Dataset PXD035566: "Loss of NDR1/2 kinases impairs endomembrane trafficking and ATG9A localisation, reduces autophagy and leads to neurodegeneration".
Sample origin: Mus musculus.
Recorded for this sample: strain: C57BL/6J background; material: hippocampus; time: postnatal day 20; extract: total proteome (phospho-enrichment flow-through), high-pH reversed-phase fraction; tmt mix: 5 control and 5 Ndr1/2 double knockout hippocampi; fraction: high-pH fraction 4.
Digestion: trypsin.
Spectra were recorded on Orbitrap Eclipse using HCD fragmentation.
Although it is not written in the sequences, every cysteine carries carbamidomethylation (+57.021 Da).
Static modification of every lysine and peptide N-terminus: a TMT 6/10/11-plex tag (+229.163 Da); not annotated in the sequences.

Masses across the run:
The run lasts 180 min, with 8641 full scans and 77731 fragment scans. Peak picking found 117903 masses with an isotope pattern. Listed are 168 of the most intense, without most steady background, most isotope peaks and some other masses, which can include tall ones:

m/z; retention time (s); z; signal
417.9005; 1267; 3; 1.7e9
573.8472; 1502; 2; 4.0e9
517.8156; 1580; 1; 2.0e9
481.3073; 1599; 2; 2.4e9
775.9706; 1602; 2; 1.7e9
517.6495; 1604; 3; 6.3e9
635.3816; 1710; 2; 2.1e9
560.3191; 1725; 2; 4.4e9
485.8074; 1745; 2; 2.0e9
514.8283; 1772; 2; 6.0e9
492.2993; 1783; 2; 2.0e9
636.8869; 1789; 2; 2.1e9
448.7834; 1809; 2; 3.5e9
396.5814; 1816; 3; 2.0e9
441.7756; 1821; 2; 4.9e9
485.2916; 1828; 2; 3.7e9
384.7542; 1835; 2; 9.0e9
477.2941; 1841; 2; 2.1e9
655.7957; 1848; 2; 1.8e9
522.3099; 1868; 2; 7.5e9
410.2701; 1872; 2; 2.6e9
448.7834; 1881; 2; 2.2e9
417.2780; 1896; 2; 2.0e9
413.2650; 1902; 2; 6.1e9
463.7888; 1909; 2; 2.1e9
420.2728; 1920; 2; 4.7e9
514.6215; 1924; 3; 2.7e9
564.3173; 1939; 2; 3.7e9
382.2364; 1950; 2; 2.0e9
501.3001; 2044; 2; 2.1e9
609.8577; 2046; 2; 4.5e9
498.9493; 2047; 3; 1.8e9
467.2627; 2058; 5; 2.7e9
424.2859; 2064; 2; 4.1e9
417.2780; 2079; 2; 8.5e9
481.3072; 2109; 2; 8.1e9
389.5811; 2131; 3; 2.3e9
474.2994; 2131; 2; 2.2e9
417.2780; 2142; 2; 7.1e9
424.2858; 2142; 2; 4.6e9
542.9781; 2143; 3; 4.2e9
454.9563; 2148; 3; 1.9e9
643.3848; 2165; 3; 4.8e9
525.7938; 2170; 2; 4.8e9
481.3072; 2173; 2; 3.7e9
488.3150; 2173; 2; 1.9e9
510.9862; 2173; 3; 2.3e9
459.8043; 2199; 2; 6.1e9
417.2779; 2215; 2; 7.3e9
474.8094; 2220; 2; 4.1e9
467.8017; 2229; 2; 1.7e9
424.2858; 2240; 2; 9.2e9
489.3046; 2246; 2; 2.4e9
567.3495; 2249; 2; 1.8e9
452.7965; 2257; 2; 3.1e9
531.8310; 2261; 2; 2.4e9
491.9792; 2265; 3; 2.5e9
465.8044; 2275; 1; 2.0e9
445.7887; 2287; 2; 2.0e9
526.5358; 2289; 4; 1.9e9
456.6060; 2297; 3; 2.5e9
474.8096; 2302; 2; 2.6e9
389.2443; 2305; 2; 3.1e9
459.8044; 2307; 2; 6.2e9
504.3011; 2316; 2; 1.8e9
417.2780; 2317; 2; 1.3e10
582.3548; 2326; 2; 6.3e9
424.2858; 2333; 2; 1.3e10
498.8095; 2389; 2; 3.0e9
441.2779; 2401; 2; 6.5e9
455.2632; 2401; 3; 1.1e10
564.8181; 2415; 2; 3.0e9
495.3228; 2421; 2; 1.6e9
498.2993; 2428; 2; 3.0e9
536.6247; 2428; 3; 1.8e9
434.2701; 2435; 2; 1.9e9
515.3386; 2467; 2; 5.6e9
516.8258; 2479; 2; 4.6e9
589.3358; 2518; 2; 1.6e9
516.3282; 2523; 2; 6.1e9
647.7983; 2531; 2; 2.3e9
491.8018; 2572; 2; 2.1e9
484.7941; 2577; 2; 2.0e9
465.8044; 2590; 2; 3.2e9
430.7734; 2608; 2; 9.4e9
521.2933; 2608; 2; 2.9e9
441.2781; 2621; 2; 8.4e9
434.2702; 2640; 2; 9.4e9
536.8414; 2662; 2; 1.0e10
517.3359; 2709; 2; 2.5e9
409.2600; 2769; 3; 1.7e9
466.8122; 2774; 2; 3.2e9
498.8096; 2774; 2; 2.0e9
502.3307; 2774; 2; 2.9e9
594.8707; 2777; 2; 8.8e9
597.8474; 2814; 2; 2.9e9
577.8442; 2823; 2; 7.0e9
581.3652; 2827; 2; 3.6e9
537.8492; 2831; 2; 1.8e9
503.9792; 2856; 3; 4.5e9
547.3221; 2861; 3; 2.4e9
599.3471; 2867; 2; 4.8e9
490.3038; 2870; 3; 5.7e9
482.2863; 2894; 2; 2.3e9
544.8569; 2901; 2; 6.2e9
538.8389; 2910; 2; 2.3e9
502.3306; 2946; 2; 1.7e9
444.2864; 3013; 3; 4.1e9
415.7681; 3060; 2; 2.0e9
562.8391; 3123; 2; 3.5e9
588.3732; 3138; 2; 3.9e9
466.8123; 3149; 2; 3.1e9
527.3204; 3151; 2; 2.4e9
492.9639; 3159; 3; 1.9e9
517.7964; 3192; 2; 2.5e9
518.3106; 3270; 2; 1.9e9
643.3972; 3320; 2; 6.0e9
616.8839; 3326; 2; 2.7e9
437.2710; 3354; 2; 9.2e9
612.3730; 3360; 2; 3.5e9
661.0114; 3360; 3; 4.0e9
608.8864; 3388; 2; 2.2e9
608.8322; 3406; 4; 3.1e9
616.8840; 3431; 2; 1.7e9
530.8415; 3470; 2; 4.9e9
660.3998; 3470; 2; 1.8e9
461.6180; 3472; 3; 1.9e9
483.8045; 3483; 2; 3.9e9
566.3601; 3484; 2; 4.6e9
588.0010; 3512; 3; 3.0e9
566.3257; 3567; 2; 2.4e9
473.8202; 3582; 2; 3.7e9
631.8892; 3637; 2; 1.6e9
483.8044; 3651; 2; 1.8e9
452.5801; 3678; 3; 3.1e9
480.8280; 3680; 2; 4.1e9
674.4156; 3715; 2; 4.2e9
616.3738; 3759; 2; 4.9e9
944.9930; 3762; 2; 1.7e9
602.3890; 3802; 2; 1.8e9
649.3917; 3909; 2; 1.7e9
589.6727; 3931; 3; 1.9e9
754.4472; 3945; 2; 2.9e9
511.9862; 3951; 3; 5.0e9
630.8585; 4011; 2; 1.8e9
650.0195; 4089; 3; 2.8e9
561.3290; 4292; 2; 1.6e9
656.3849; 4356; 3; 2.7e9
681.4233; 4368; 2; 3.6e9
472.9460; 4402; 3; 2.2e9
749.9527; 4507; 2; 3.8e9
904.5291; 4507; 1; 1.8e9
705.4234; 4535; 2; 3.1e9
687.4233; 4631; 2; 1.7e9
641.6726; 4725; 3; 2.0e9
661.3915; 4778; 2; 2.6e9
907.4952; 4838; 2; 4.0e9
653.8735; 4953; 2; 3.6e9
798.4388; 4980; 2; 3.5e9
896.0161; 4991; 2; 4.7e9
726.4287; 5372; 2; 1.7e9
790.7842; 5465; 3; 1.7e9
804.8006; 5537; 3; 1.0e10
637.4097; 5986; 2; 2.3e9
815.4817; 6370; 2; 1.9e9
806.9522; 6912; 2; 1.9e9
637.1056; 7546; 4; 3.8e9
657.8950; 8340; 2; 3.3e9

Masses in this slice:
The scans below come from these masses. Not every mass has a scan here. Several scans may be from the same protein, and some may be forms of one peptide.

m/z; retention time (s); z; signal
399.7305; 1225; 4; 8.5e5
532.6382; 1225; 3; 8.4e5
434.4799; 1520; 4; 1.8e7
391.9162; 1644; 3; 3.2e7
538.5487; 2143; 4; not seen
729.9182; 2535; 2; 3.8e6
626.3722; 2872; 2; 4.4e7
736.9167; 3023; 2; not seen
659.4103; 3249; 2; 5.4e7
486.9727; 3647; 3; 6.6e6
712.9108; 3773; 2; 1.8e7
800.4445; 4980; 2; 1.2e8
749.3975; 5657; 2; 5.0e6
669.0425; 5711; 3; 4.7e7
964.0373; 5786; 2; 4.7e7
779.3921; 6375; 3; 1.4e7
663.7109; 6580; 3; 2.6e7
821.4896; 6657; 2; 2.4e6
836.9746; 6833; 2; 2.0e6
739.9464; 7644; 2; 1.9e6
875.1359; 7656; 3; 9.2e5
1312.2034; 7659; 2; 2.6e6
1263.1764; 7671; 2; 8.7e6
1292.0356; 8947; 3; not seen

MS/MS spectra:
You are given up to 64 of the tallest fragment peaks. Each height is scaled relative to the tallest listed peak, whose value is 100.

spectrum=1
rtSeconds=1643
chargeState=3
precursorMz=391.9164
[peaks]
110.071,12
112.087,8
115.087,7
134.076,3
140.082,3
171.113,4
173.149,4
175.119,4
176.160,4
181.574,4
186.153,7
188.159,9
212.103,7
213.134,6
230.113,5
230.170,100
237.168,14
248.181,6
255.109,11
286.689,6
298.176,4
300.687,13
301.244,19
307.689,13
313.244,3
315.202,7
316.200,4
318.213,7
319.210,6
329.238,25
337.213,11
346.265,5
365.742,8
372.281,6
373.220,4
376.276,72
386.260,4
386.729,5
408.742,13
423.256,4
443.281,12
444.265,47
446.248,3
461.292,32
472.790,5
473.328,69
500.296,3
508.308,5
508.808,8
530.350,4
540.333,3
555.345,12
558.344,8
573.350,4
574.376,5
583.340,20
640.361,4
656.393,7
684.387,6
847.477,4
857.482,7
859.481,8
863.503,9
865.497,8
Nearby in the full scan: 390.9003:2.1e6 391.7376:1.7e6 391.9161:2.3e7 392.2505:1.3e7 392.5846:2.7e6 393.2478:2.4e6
Proposed sequence: unidentified

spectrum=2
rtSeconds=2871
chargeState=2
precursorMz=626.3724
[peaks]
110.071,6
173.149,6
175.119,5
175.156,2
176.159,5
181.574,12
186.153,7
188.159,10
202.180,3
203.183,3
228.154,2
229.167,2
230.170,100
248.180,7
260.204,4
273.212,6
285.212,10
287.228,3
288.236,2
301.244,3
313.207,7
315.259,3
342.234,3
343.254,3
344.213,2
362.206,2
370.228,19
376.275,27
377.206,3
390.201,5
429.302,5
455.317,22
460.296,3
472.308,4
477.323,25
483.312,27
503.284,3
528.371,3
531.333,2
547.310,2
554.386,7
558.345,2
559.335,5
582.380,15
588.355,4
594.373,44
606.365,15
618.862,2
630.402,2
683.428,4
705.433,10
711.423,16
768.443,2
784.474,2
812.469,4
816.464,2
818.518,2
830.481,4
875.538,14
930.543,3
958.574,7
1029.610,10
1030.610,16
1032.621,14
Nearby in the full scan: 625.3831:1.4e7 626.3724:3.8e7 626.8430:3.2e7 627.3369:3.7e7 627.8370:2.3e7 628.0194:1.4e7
Proposed sequence: M[Oxidation]GLVETK
Match probability: 0.99
Also possible: n/a
Fragment assignments:
376.275  y1 +K
477.323  y2 +T
606.365  y3 +E
705.433  y4 +V
818.518  y5 +L
875.538  y6 +G
377.206  b1 +M[Oxidation]
547.310  b3 +GL
460.296  y2-NH3
588.355  y3-H2O
344.213  y4-H2O²⁺
370.228  b2-CH4SO
483.312  b3-CH4SO
582.380  b4-CH4SO
711.423  b5-CH4SO
812.469  b6-CH4SO
594.373  precursor-CH4SO²⁺
230.170  tag ion

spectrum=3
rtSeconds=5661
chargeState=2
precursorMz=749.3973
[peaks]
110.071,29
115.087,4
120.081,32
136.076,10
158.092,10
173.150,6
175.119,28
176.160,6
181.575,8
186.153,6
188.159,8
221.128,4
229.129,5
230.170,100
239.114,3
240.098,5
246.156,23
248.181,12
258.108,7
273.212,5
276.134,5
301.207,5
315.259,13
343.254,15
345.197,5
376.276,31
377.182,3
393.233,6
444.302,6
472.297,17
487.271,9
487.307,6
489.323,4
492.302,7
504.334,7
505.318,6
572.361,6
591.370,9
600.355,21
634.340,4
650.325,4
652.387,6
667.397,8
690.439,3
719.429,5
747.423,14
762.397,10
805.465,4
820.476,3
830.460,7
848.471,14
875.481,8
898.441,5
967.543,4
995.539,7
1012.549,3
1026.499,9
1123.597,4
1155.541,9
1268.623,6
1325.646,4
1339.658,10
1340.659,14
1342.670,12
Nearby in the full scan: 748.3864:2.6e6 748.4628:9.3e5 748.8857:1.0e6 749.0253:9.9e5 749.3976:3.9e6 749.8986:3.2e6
Proposed sequence: LEQFTFQEAR
Match probability: 0.99
Also possible: n/a
Fragment assignments:
175.119  y1 +R
246.156  y2 +A
650.325  y5 +FQE
898.441  y7 +FT
1026.499  y8 +Q
1155.541  y9 +E
343.254  b1 +L
472.297  b2 +E
600.355  b3 +Q
747.423  b4 +F
848.471  b5 +T
995.539  b6 +F
1123.597  b7 +Q
158.092  y1-NH3
229.129  y2-NH3
830.460  b5-H2O
315.259  a1
444.302  a2
572.361  a3
719.429  a4
820.476  a5
967.543  a6
377.182  int. QFT
120.081  Imm-F
230.170  tag ion

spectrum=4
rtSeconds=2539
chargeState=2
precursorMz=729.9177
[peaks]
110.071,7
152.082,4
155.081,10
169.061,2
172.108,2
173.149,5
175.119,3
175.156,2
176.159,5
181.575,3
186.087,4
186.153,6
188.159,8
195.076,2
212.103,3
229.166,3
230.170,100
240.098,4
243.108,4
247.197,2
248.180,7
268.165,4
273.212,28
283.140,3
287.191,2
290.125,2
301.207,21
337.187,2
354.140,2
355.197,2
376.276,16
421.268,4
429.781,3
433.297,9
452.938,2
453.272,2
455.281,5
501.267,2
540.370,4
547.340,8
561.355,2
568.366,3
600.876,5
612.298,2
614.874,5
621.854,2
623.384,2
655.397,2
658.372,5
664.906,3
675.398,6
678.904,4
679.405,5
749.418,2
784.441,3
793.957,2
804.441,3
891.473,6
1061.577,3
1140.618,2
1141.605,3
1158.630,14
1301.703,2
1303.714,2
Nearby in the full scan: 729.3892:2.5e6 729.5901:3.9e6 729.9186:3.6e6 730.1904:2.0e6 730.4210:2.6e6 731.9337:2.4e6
Proposed sequence: APGLSEQNGK
Match probability: 0.99
Also possible: n/a
Fragment assignments:
376.276  y1 +K
433.297  y2 +G
547.340  y3 +N
675.398  y4 +Q
804.441  y5 +E
891.473  y6 +S
1061.577  y8 +GL
1158.630  y9 +P
301.207  b1 +A
455.281  b3 +PG
568.366  b4 +L
655.397  b5 +S
784.441  b6 +E
658.372  y4-NH3
1140.618  y9-H2O
1141.605  y9-NH3
273.212  a1
540.370  a4
268.165  int. PGL
355.197  int. PGLS
612.298  int. PGLSEQ
230.170  tag ion

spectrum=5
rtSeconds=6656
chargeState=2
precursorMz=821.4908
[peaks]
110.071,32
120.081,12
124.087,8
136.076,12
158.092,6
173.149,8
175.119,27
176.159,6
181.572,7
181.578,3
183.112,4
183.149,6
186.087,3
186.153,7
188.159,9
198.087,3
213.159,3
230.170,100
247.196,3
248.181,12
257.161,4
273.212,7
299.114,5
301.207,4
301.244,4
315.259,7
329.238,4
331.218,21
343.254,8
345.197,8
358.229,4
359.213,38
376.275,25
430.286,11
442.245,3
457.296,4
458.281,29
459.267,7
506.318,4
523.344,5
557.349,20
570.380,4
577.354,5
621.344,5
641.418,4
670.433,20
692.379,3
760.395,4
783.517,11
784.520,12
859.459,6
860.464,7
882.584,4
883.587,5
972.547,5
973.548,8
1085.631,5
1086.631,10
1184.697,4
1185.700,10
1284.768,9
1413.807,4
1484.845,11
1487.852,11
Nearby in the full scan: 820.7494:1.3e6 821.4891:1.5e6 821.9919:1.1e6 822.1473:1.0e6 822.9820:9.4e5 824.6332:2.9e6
Proposed sequence: EVVLLVATEGQVR
Match probability: 0.99
Also possible: n/a
Fragment assignments:
175.119  y1 +R
459.267  y4 +GQV
760.395  y7 +ATE
859.459  y8 +V
972.547  y9 +L
1085.631  y10 +L
1184.697  y11 +V
359.213  b1 +E
458.281  b2 +V
557.349  b3 +V
670.433  b4 +L
783.517  b5 +L
882.584  b6 +V
158.092  y1-NH3
257.161  y2-NH3
442.245  y4-NH3
331.218  a1
430.286  a2
230.170  tag ion

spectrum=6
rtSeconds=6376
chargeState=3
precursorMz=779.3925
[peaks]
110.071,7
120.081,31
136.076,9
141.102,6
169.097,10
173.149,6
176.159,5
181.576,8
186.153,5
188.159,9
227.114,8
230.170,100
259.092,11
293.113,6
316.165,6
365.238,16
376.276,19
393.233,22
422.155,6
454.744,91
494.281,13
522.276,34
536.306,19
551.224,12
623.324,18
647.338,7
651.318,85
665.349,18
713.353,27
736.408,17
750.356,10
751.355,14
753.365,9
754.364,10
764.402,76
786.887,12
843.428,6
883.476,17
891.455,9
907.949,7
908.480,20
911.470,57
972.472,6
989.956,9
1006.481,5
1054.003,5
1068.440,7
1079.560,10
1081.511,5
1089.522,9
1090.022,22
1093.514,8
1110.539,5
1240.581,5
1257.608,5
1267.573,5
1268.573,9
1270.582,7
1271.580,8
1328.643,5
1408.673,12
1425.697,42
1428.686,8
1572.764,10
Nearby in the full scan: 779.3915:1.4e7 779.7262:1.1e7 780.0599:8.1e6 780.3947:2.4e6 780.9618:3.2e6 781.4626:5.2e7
Proposed sequence: YEELFPAFSDSRECK
Match probability: 0.99
Also possible: n/a
Fragment assignments:
376.276  y1 +K
536.306  y2 +C
665.349  y3 +E
908.480  y5 +SR
454.744  y5²⁺
1110.539  y7 +SD
1257.608  y8 +F
1328.643  y9 +A
1425.697  y10 +P
713.353  y10²⁺
1572.764  y11 +F
786.887  y11²⁺
843.428  y12²⁺ +L
907.949  y13²⁺ +E
972.472  y14²⁺ +E
393.233  b1 +Y
522.276  b2 +E
651.318  b3 +E
764.402  b4 +L
911.470  b5 +F
1079.560  b7 +PA
1428.686  b10 +FSD
647.338  y3-H2O
891.455  y5-NH3
1006.481  y6-NH3
1093.514  y7-NH3
1240.581  y8-NH3
1408.673  y10-NH3
365.238  a1
494.281  a2
623.324  a3
736.408  a4
883.476  a5
141.102  int. PA-CO
169.097  int. PA
259.092  int. EE
316.165  int. FPA
120.081  Imm-F
136.076  Imm-Y
230.170  tag ion

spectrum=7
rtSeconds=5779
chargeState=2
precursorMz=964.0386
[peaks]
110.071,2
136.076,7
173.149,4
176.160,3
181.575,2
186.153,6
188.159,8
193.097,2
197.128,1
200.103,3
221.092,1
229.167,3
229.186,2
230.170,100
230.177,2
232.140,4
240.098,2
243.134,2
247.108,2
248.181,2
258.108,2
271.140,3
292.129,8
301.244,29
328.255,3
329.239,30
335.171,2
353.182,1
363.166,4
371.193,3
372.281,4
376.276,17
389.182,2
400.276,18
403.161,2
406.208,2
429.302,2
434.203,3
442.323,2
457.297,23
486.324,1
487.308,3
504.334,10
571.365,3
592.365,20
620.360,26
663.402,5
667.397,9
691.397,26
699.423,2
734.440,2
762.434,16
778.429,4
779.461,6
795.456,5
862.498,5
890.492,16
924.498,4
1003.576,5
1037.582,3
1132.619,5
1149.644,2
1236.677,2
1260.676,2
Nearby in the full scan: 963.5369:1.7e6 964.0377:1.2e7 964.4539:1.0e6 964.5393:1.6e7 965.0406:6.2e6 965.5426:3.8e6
Proposed sequence: VAGYAAQLEQYQK
Match probability: 0.99
Also possible: n/a
Fragment assignments:
376.276  y1 +K
504.334  y2 +Q
667.397  y3 +Y
795.456  y4 +Q
924.498  y5 +E
1037.582  y6 +L
1236.677  y8 +AQ
329.239  b1 +V
400.276  b2 +A
457.297  b3 +G
620.360  b4 +Y
691.397  b5 +A
762.434  b6 +A
890.492  b7 +Q
1003.576  b8 +L
1132.619  b9 +E
1260.676  b10 +Q
486.324  y2-H2O
487.308  y2-NH3
778.429  y4-NH3
301.244  a1
372.281  a2
429.302  a3
592.365  a4
663.402  a5
734.440  a6
862.498  a7
193.097  int. GY-CO
200.103  int. AQ
221.092  int. GY
240.098  int. EQ-H2O
243.134  int. LE
258.108  int. EQ
271.140  int. AAQ
292.129  int. QY
353.182  int. QLE-H2O
363.166  int. AGYA
371.193  int. QLE
434.203  int. YAAQ
136.076  Imm-Y
230.170  tag ion

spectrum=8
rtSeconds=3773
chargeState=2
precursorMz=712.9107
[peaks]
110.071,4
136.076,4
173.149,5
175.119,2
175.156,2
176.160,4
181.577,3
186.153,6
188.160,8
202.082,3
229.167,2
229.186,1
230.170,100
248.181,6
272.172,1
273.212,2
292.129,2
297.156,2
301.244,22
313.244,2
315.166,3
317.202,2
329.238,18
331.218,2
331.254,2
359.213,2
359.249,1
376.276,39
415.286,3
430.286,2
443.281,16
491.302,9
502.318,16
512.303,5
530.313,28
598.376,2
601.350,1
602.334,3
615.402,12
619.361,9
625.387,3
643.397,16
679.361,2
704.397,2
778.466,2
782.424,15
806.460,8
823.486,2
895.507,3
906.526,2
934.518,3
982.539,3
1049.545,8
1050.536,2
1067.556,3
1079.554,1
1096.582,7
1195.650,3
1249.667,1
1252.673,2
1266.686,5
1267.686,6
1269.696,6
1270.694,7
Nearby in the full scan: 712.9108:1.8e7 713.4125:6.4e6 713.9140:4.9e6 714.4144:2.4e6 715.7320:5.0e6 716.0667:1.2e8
Proposed sequence: VNSIYQDK
Match probability: 0.99
Also possible: n/a
Fragment assignments:
376.276  y1 +K
491.302  y2 +D
619.361  y3 +Q
782.424  y4 +Y
895.507  y5 +I
982.539  y6 +S
1096.582  y7 +N
329.238  b1 +V
443.281  b2 +N
530.313  b3 +S
643.397  b4 +I
806.460  b5 +Y
934.518  b6 +Q
1049.545  b7 +D
359.249  y1-NH3
601.350  y3-H2O
602.334  y3-NH3
1079.554  y7-NH3
512.303  b3-H2O
625.387  b4-H2O
301.244  a1
415.286  a2
502.318  a3
615.402  a4
778.466  a5
906.526  a6
704.397  precursor-NH3²⁺
202.082  int. NS
292.129  int. YQ
297.156  int. NSI-H2O
315.166  int. NSI
136.076  Imm-Y
230.170  tag ion

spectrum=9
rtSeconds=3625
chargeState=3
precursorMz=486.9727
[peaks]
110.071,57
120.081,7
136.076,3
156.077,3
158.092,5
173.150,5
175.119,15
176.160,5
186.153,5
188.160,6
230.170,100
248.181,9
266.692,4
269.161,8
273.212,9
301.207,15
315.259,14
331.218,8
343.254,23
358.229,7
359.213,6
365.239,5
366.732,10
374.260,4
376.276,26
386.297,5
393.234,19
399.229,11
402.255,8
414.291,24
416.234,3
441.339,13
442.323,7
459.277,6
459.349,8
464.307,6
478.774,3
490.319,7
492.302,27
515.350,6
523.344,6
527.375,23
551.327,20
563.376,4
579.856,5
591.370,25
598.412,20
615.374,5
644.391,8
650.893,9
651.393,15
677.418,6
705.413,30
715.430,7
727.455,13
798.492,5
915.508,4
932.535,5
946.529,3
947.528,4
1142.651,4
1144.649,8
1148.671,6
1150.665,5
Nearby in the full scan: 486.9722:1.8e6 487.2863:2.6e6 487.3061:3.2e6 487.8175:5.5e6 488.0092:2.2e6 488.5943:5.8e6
Proposed sequence: ALLAEAERK
Match probability: 0.99
Also possible: n/a
Fragment assignments:
376.276  y1 +K
266.692  y2²⁺ +R
366.732  y4²⁺ +AE
932.535  y6 +AE
579.856  y8²⁺ +LL
301.207  b1 +A
414.291  b2 +L
527.375  b3 +L
598.412  b4 +A
727.455  b5 +E
798.492  b6 +A
515.350  y2-NH3
644.391  y3-NH3
715.430  y4-NH3
915.508  y6-NH3
273.212  a1
386.297  a2
230.170  tag ion

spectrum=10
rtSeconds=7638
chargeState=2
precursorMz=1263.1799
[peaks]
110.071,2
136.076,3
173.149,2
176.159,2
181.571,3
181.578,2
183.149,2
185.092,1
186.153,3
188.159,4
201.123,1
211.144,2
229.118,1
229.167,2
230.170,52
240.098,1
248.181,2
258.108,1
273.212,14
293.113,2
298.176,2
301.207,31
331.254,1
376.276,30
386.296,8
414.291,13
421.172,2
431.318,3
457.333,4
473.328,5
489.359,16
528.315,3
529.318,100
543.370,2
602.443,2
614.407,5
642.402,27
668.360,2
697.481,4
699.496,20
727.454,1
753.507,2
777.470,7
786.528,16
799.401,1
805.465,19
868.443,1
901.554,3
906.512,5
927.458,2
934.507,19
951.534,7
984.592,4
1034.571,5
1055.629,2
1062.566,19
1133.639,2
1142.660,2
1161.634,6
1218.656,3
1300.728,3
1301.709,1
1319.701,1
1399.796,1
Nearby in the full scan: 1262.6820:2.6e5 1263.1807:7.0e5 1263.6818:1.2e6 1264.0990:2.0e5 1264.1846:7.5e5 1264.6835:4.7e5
Proposed sequence: AIDIYEQVGTSAM[Oxidation]DSPLLK
Match probability: 0.99
Also possible: n/a
Fragment assignments:
376.276  y1 +K
489.359  y2 +L
602.443  y3 +L
699.496  y4 +P
786.528  y5 +S
901.554  y6 +D
301.207  b1 +A
414.291  b2 +I
529.318  b3 +D
642.402  b4 +I
805.465  b5 +Y
934.507  b6 +E
1062.566  b7 +Q
1161.634  b8 +V
1218.656  b9 +G
1319.701  b10 +T
984.592  y7-CH4SO
1055.629  y8-CH4SO
1142.660  y9-CH4SO
1300.728  y11-CH4SO
1399.796  y12-CH4SO
273.212  a1
386.296  a2
614.407  a4
777.470  a5
906.512  a6
1034.571  a7
1133.639  a8
183.149  int. PL-CO
185.092  int. SP
201.123  int. ID-CO
211.144  int. PL
229.118  int. ID
240.098  int. EQ-H2O
258.108  int. EQ
293.113  int. YE
298.176  int. SPL
421.172  int. YEQ
136.076  Imm-Y
230.170  tag ion

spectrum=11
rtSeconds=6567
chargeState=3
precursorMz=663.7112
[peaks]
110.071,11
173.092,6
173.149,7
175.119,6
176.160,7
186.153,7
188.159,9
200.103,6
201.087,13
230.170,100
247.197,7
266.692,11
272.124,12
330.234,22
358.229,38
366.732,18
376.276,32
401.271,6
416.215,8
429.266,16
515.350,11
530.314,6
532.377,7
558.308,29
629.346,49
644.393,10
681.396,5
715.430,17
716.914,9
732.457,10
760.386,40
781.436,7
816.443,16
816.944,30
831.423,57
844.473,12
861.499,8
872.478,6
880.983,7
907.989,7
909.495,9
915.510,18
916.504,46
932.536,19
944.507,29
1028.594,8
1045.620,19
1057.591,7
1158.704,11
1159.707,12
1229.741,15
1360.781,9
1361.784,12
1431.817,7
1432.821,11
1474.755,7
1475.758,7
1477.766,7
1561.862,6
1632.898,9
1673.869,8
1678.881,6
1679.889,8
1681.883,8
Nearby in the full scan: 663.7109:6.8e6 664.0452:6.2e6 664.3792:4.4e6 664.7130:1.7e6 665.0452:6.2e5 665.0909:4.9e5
Against scan 9, this peptide measures about 530.22 Da heavier. Shared peaks include that scan's y1, y2²⁺, y4²⁺ and y6. Shifted by that mass: that scan's b1 to 831.423 (b6 here), b2 to 944.507 (b7 here), b3 to 1057.591 (b8 here).
Proposed sequence: QAEAMALLAEAERK
Match probability: 0.99
Also possible: n/a
Fragment assignments:
376.276  y1 +K
532.377  y2 +R
266.692  y2²⁺
732.457  y4 +AE
366.732  y4²⁺
861.499  y5 +E
932.536  y6 +A
1045.620  y7 +L
1158.704  y8 +L
1229.741  y9 +A
1360.781  y10 +M
1431.817  y11 +A
358.229  b1 +Q
429.266  b2 +A
558.308  b3 +E
629.346  b4 +A
760.386  b5 +M
831.423  b6 +A
944.507  b7 +L
1057.591  b8 +L
515.350  y2-NH3
644.393  y3-NH3
715.430  y4-NH3
844.473  y5-NH3
915.510  y6-NH3
1028.594  y7-NH3
330.234  a1
401.271  a2
530.314  a3
173.092  int. AE-CO
201.087  int. AE
272.124  int. AEA
230.170  tag ion
1159.707  y8 isotope
1361.784  y10 isotope
1432.821  y11 isotope

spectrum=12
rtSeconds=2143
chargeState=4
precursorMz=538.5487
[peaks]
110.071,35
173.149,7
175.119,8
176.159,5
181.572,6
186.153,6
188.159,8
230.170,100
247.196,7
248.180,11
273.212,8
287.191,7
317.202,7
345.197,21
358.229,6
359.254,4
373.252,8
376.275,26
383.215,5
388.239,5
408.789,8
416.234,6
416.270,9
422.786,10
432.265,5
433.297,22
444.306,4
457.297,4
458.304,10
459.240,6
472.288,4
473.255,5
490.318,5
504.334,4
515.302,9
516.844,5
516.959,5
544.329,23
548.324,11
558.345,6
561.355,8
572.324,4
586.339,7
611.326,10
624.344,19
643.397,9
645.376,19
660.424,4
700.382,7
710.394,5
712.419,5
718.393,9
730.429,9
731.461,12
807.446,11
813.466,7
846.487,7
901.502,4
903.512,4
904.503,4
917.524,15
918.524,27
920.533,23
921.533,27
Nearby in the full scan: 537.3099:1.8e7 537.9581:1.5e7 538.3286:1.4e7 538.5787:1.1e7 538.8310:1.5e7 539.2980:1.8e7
Proposed sequence: KGTVACGDPPVVEHAR
Match probability: 0.99
Also possible: n/a
Fragment assignments:
175.119  y1 +R
383.215  y3 +HA
611.326  y5 +VE
710.394  y6 +V
807.446  y7 +P
904.503  y8 +P
373.252  b3²⁺ +KGT
422.786  b4²⁺ +V
458.304  b5²⁺ +A
624.344  b8²⁺ +CGD
110.071  Imm-H
230.170  tag ion

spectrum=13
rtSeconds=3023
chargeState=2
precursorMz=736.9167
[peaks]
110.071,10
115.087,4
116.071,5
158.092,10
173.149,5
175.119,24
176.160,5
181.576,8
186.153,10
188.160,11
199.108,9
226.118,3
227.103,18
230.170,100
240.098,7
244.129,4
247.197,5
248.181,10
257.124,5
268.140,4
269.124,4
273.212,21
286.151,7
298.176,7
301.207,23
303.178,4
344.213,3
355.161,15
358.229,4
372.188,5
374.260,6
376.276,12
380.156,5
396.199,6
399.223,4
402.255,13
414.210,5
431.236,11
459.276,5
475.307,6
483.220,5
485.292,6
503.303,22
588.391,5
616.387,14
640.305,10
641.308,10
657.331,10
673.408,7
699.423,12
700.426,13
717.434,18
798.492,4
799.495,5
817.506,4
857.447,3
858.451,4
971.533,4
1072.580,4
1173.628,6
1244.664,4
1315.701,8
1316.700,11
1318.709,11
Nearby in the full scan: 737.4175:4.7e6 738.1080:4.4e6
Proposed sequence: ATTLTVPEQQR
Match probability: 0.99
Also possible: n/a
Fragment assignments:
175.119  y1 +R
303.178  y2 +Q
431.236  y3 +Q
657.331  y5 +PE
857.447  y7 +TV
301.207  b1 +A
402.255  b2 +T
503.303  b3 +T
616.387  b4 +L
717.434  b5 +T
158.092  y1-NH3
286.151  y2-NH3
414.210  y3-NH3
640.305  y5-NH3
485.292  b3-H2O
699.423  b5-H2O
798.492  b6-H2O
273.212  a1
374.260  a2
475.307  a3
588.391  a4
298.176  int. TVP
355.161  int. PEQ
483.220  int. PEQQ
230.170  tag ion
858.451  y7 isotope

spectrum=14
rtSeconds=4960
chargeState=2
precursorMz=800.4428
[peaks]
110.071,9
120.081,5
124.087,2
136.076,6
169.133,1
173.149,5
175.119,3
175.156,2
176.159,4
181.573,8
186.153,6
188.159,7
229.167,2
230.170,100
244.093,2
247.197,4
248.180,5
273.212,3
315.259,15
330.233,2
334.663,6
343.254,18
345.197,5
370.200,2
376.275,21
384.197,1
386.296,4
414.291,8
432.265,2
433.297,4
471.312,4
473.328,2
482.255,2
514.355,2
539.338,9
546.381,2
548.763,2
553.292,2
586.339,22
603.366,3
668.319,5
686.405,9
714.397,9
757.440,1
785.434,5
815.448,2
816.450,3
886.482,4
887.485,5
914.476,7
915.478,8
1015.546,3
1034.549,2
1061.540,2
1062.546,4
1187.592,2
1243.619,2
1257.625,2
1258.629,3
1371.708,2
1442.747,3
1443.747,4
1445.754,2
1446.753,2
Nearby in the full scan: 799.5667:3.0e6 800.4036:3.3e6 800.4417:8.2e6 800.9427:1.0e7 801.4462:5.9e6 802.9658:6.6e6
Proposed sequence: LAGDQAEFYK
Match probability: 0.99
Also possible: n/a
Fragment assignments:
376.275  y1 +K
539.338  y2 +Y
686.405  y3 +F
815.448  y4 +E
886.482  y5 +A
1257.625  y9
343.254  b1 +L
414.291  b2 +A
471.312  b3 +G
586.339  b4 +D
714.397  b5 +Q
785.434  b6 +A
914.476  b7 +E
1061.540  b8 +F
315.259  a1
386.296  a2
757.440  a6
244.093  int. AGD
120.081  Imm-F
136.076  Imm-Y
230.170  tag ion
887.485  y5 isotope
915.478  b7 isotope

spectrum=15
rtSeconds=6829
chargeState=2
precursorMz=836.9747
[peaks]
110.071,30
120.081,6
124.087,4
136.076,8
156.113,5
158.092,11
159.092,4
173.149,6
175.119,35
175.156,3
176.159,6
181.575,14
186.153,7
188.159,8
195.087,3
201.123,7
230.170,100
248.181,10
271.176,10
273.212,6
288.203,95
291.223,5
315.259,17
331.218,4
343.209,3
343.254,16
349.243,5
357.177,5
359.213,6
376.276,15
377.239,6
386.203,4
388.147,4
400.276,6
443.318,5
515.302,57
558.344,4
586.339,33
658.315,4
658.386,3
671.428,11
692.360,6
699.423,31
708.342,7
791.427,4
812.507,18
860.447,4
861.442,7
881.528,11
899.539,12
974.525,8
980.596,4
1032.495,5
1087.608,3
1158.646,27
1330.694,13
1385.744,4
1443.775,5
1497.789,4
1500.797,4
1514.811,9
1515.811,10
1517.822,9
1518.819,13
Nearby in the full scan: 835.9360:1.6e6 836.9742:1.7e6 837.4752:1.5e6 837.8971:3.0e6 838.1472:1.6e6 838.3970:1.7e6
Proposed sequence: LGDAILSVNGTDLR
Match probability: 0.99
Also possible: n/a
Fragment assignments:
175.119  y1 +R
288.203  y2 +L
861.442  y8
974.525  y9 +L
1087.608  y10 +I
1158.646  y11 +A
1330.694  y13 +GD
343.254  b1 +L
400.276  b2 +G
515.302  b3 +D
586.339  b4 +A
699.423  b5 +I
812.507  b6 +L
899.539  b7 +S
1385.744  b12
158.092  y1-NH3
271.176  y2-NH3
386.203  y3-NH3
658.315  y6-NH3
881.528  b7-H2O
980.596  b8-H2O
315.259  a1
558.344  a4
671.428  a5
201.123  int. LS
357.177  int. GDAI
388.147  int. NGTD
230.170  tag ion

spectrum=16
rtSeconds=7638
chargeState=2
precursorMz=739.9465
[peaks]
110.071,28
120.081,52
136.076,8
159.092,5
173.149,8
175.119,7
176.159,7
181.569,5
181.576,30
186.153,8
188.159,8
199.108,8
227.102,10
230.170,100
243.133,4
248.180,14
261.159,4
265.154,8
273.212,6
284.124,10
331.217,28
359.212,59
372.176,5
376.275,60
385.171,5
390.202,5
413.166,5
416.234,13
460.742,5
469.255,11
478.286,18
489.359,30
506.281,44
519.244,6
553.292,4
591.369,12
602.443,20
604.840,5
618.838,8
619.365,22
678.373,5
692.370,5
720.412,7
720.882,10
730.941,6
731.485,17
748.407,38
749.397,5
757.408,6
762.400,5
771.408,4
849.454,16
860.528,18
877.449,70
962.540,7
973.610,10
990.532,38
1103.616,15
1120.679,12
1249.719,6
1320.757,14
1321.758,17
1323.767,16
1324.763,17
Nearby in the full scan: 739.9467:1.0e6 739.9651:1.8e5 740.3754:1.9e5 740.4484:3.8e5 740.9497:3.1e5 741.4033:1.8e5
Proposed sequence: EFLEEIIK
Match probability: 0.85
Also possible: EFLEELLK - 0.15
Mass alone cannot separate the I and L versions.
Fragment assignments under the best match:
376.275  y1 +K
489.359  y2 +I
602.443  y3 +I
731.485  y4 +E
860.528  y5 +E
973.610  y6 +L
1120.679  y7 +F
359.212  b1 +E
506.281  b2 +F
619.365  b3 +L
748.407  b4 +E
877.449  b5 +E
990.532  b6 +I
1103.616  b7 +I
331.217  a1
478.286  a2
591.369  a3
720.412  a4
849.454  a5
962.540  a6
730.941  precursor-H2O²⁺
243.133  int. LE
261.159  int. FL
372.176  int. LEE
390.202  int. FLE
519.244  int. FLEE
120.081  Imm-F
230.170  tag ion

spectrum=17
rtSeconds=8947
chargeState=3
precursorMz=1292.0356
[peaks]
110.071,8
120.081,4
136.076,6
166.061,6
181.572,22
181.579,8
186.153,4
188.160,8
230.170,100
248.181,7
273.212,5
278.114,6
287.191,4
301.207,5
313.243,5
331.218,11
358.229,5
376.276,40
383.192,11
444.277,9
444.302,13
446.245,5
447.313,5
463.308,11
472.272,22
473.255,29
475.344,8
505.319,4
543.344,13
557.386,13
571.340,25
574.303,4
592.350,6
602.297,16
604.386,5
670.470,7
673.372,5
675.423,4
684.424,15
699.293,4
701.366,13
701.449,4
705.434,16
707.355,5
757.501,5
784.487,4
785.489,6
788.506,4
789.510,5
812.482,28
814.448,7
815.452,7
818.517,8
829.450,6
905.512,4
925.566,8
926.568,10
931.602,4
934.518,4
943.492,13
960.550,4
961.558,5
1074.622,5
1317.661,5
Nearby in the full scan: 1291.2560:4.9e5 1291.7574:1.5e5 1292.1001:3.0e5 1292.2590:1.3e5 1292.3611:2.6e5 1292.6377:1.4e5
Proposed sequence: AGDEVLEWNGKPLPGATNEEVYNIILESK via the M+1 peak
Match probability: 0.98
Also possible: n/a
Fragment assignments:
376.276  y1 +K
463.308  y2 +S
592.350  y3 +E
705.434  y4 +L
818.517  y5 +I
931.602  y6 +I
301.207  b1 +A
358.229  b2 +G
473.255  b3 +D
602.297  b4 +E
701.366  b5 +V
814.448  b6 +L
943.492  b7 +E
829.450  b11²⁺
934.518  b13²⁺ +PL
273.212  a1
574.303  a4
673.372  a5
136.076  Imm-Y
230.170  tag ion
815.452  b6 isotope

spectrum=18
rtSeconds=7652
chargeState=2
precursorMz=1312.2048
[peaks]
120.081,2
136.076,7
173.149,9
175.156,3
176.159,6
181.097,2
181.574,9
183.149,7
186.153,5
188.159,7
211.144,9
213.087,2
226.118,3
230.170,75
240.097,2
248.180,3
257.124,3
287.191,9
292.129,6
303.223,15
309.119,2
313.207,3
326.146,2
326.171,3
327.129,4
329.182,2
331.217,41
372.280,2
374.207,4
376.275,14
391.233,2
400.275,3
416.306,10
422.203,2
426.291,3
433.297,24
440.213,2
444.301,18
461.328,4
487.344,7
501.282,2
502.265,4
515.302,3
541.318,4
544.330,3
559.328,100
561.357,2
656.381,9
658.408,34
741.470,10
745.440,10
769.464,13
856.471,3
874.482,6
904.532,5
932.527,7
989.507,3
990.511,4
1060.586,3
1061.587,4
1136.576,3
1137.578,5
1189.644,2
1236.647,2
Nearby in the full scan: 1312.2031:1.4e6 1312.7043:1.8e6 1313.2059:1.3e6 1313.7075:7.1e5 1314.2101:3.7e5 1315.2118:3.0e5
Proposed sequence: TLDPLYQQSLVFDESPQGK
Match probability: 0.99
Also possible: n/a
Fragment assignments:
376.275  y1 +K
433.297  y2 +G
561.357  y3 +Q
658.408  y4 +P
745.440  y5 +S
874.482  y6 +E
989.507  y7 +D
1136.576  y8 +F
331.217  b1 +T
444.301  b2 +L
559.328  b3 +D
656.381  b4 +P
769.464  b5 +L
932.527  b6 +Y
1060.586  b7 +Q
544.330  y3-NH3
856.471  y6-H2O
426.291  b2-H2O
541.318  b3-H2O
303.223  a1
416.306  a2
741.470  a5
904.532  a6
183.149  int. PL-CO
211.144  int. PL
213.087  int. DP
226.118  int. PQ
257.124  int. QQ
292.129  int. YQ
326.171  int. LDP
329.182  int. QSL
374.207  int. PLY
502.265  int. PLYQ
120.081  Imm-F
136.076  Imm-Y
230.170  tag ion
1137.578  y8 isotope

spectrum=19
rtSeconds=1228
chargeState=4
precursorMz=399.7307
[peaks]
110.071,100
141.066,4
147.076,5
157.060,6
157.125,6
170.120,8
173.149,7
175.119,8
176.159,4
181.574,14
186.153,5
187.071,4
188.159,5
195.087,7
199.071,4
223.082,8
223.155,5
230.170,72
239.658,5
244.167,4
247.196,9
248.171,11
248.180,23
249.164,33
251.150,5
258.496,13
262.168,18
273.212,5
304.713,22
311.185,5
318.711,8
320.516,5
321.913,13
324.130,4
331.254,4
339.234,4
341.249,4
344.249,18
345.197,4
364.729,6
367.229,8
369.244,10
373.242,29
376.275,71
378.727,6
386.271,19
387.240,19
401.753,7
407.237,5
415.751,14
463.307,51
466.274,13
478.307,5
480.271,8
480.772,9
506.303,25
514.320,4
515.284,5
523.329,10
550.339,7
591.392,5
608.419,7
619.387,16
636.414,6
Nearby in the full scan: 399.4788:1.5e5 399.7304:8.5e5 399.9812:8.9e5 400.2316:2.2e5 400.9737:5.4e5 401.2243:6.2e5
Proposed sequence: RHIHGESSSK
Match probability: 0.99
Also possible: n/a
Fragment assignments:
376.275  y1 +K
463.307  y2 +S
550.339  y3 +S
386.271  b1 +R
523.329  b2 +H
262.168  b2²⁺
636.414  b3 +I
318.711  b3²⁺
387.240  b4²⁺ +H
258.496  b4³⁺
415.751  b5²⁺ +G
480.271  b6²⁺ +E
320.516  b6³⁺
223.155  y2-H2O²⁺
506.303  b2-NH3
619.387  b3-NH3
378.727  b4-NH3²⁺
407.237  b5-NH3²⁺
608.419  a3
187.071  int. GE
195.087  int. HG
251.150  int. HI
324.130  int. HGE
110.071  Imm-H
230.170  tag ion
480.772  b6²⁺ isotope

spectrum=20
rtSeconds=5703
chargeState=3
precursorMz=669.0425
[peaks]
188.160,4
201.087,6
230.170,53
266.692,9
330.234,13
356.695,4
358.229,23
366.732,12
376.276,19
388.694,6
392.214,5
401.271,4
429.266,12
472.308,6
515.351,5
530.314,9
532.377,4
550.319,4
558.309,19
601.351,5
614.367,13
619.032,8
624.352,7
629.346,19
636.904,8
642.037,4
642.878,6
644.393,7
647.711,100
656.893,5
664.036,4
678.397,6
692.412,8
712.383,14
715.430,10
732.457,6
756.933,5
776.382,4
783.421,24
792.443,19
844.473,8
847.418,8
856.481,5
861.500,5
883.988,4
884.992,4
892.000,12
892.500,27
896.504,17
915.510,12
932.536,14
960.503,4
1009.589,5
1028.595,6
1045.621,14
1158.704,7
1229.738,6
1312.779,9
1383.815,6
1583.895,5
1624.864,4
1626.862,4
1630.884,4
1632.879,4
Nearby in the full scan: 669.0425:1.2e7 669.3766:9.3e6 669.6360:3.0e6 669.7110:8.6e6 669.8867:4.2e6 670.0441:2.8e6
Compared with scan 11, this peptide measures about 15.99 Da heavier. Recurring here: scan 11's y2²⁺, y4, y4²⁺, y5, y6, y7, y8 and y9. Shifted by that mass: that scan's b5 to 776.382, b6 to 847.418, b7 to 960.503.
Proposed sequence: QAEAM[Oxidation]ALLAEAERK
Match probability: 0.99
Also possible: n/a
Fragment assignments:
376.276  y1 +K
532.377  y2 +R
266.692  y2²⁺
732.457  y4 +AE
366.732  y4²⁺
861.500  y5 +E
932.536  y6 +A
1045.621  y7 +L
1158.704  y8 +L
1229.738  y9 +A
358.229  b1 +Q
429.266  b2 +A
558.309  b3 +E
629.346  b4 +A
776.382  b5 +M[Oxidation]
847.418  b6 +A
960.503  b7 +L
515.351  y2-NH3
644.393  y3-NH3
715.430  y4-NH3
844.473  y5-NH3
915.510  y6-NH3
1028.595  y7-NH3
1312.779  y10-CH4SO
1383.815  y11-CH4SO
1583.895  y13-CH4SO
712.383  b5-CH4SO
783.421  b6-CH4SO
896.504  b7-CH4SO
1009.589  b8-CH4SO
330.234  a1
401.271  a2
530.314  a3
601.351  a4
647.711  precursor-CH4SO³⁺
230.170  tag ion

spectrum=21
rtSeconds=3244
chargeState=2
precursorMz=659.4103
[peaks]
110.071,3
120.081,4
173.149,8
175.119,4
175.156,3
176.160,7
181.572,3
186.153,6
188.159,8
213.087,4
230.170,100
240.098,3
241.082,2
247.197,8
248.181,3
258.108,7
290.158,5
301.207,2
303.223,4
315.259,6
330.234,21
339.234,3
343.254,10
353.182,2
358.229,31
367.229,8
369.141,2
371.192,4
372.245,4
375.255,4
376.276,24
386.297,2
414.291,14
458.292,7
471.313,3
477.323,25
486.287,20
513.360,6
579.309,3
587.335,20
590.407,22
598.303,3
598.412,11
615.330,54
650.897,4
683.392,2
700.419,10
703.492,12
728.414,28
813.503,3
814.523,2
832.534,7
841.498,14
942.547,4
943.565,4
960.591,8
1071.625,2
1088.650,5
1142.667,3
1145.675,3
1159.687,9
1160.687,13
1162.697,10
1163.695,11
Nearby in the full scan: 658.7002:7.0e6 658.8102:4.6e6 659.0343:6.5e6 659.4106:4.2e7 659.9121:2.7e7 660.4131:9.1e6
Proposed sequence: QQEILTK
Match probability: 0.95
Also possible: n/a
Fragment assignments:
376.276  y1 +K
477.323  y2 +T
590.407  y3 +L
703.492  y4 +I
832.534  y5 +E
960.591  y6 +Q
358.229  b1 +Q
486.287  b2 +Q
615.330  b3 +E
728.414  b4 +I
841.498  b5 +L
942.547  b6 +T
814.523  y5-H2O
943.565  y6-NH3
598.303  b3-NH3
330.234  a1
458.292  a2
587.335  a3
700.419  a4
813.503  a5
650.897  precursor-NH3²⁺
240.098  int. QE-H2O
258.108  int. QE
353.182  int. QEI-H2O
371.192  int. QEI
230.170  tag ion

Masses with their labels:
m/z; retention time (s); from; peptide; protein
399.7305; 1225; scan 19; RHIHGESSSK; Rims1
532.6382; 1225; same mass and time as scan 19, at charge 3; RHIHGESSSK; Rims1
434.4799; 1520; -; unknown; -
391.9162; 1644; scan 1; unknown; -
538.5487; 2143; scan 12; KGTVACGDPPVVEHAR; Acan
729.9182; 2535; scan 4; APGLSEQNGK; Rims1
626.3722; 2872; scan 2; M[Oxidation]GLVETK; Auh
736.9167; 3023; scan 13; ATTLTVPEQQR; Rims1
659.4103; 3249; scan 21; QQEILTK; Rims1 (or a close relative)
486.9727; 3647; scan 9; ALLAEAERK; Napa
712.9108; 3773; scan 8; VNSIYQDK; Acan
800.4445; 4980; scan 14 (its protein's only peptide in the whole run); LAGDQAEFYK; Oxa1l (rests on one peptide)
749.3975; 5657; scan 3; LEQFTFQEAR; Acan
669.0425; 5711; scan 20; QAEAM[Oxidation]ALLAEAERK; Napa
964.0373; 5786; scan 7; VAGYAAQLEQYQK; Napa
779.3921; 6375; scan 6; YEELFPAFSDSRECK; Napa
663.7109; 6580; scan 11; QAEAMALLAEAERK; Napa
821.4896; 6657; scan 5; EVVLLVATEGQVR; Acan
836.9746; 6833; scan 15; LGDAILSVNGTDLR; Sntb2
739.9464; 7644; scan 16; EFLEEIIK; Ube3b
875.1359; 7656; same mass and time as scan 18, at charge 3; TLDPLYQQSLVFDESPQGK; Rims1
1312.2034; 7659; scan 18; TLDPLYQQSLVFDESPQGK; Rims1
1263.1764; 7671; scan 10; AIDIYEQVGTSAM[Oxidation]DSPLLK; Napa
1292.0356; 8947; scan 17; AGDEVLEWNGKPLPGATNEEVYNIILESK via the M+1 peak; Rims1

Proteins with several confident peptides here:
- Scans 3, 5, 8 and 12: 4 peptides of Aggrecan core protein (Acan, Q61282). These scans cover residues 83-103, 595-604 and 2044-2059 of its 2132 residues.
- Scans 4, 13, 17, 18, 19 and 21: 6 peptides of Regulating synaptic membrane exocytosis protein 1 (Rims1, Q99NE5). These scans cover residues 191-197, 296-305, 487-515, 722-731, 770-780 and 1370-1388 of its 1463 residues. 1 of the peptides could also come from a close relative.
- Scans 6, 7, 9, 10, 11 and 20: 5 peptides of Alpha-soluble NSF attachment protein (Napa, Q9DB05). These scans cover residues 7-20, 168-199 and 228-242 of its 295 residues.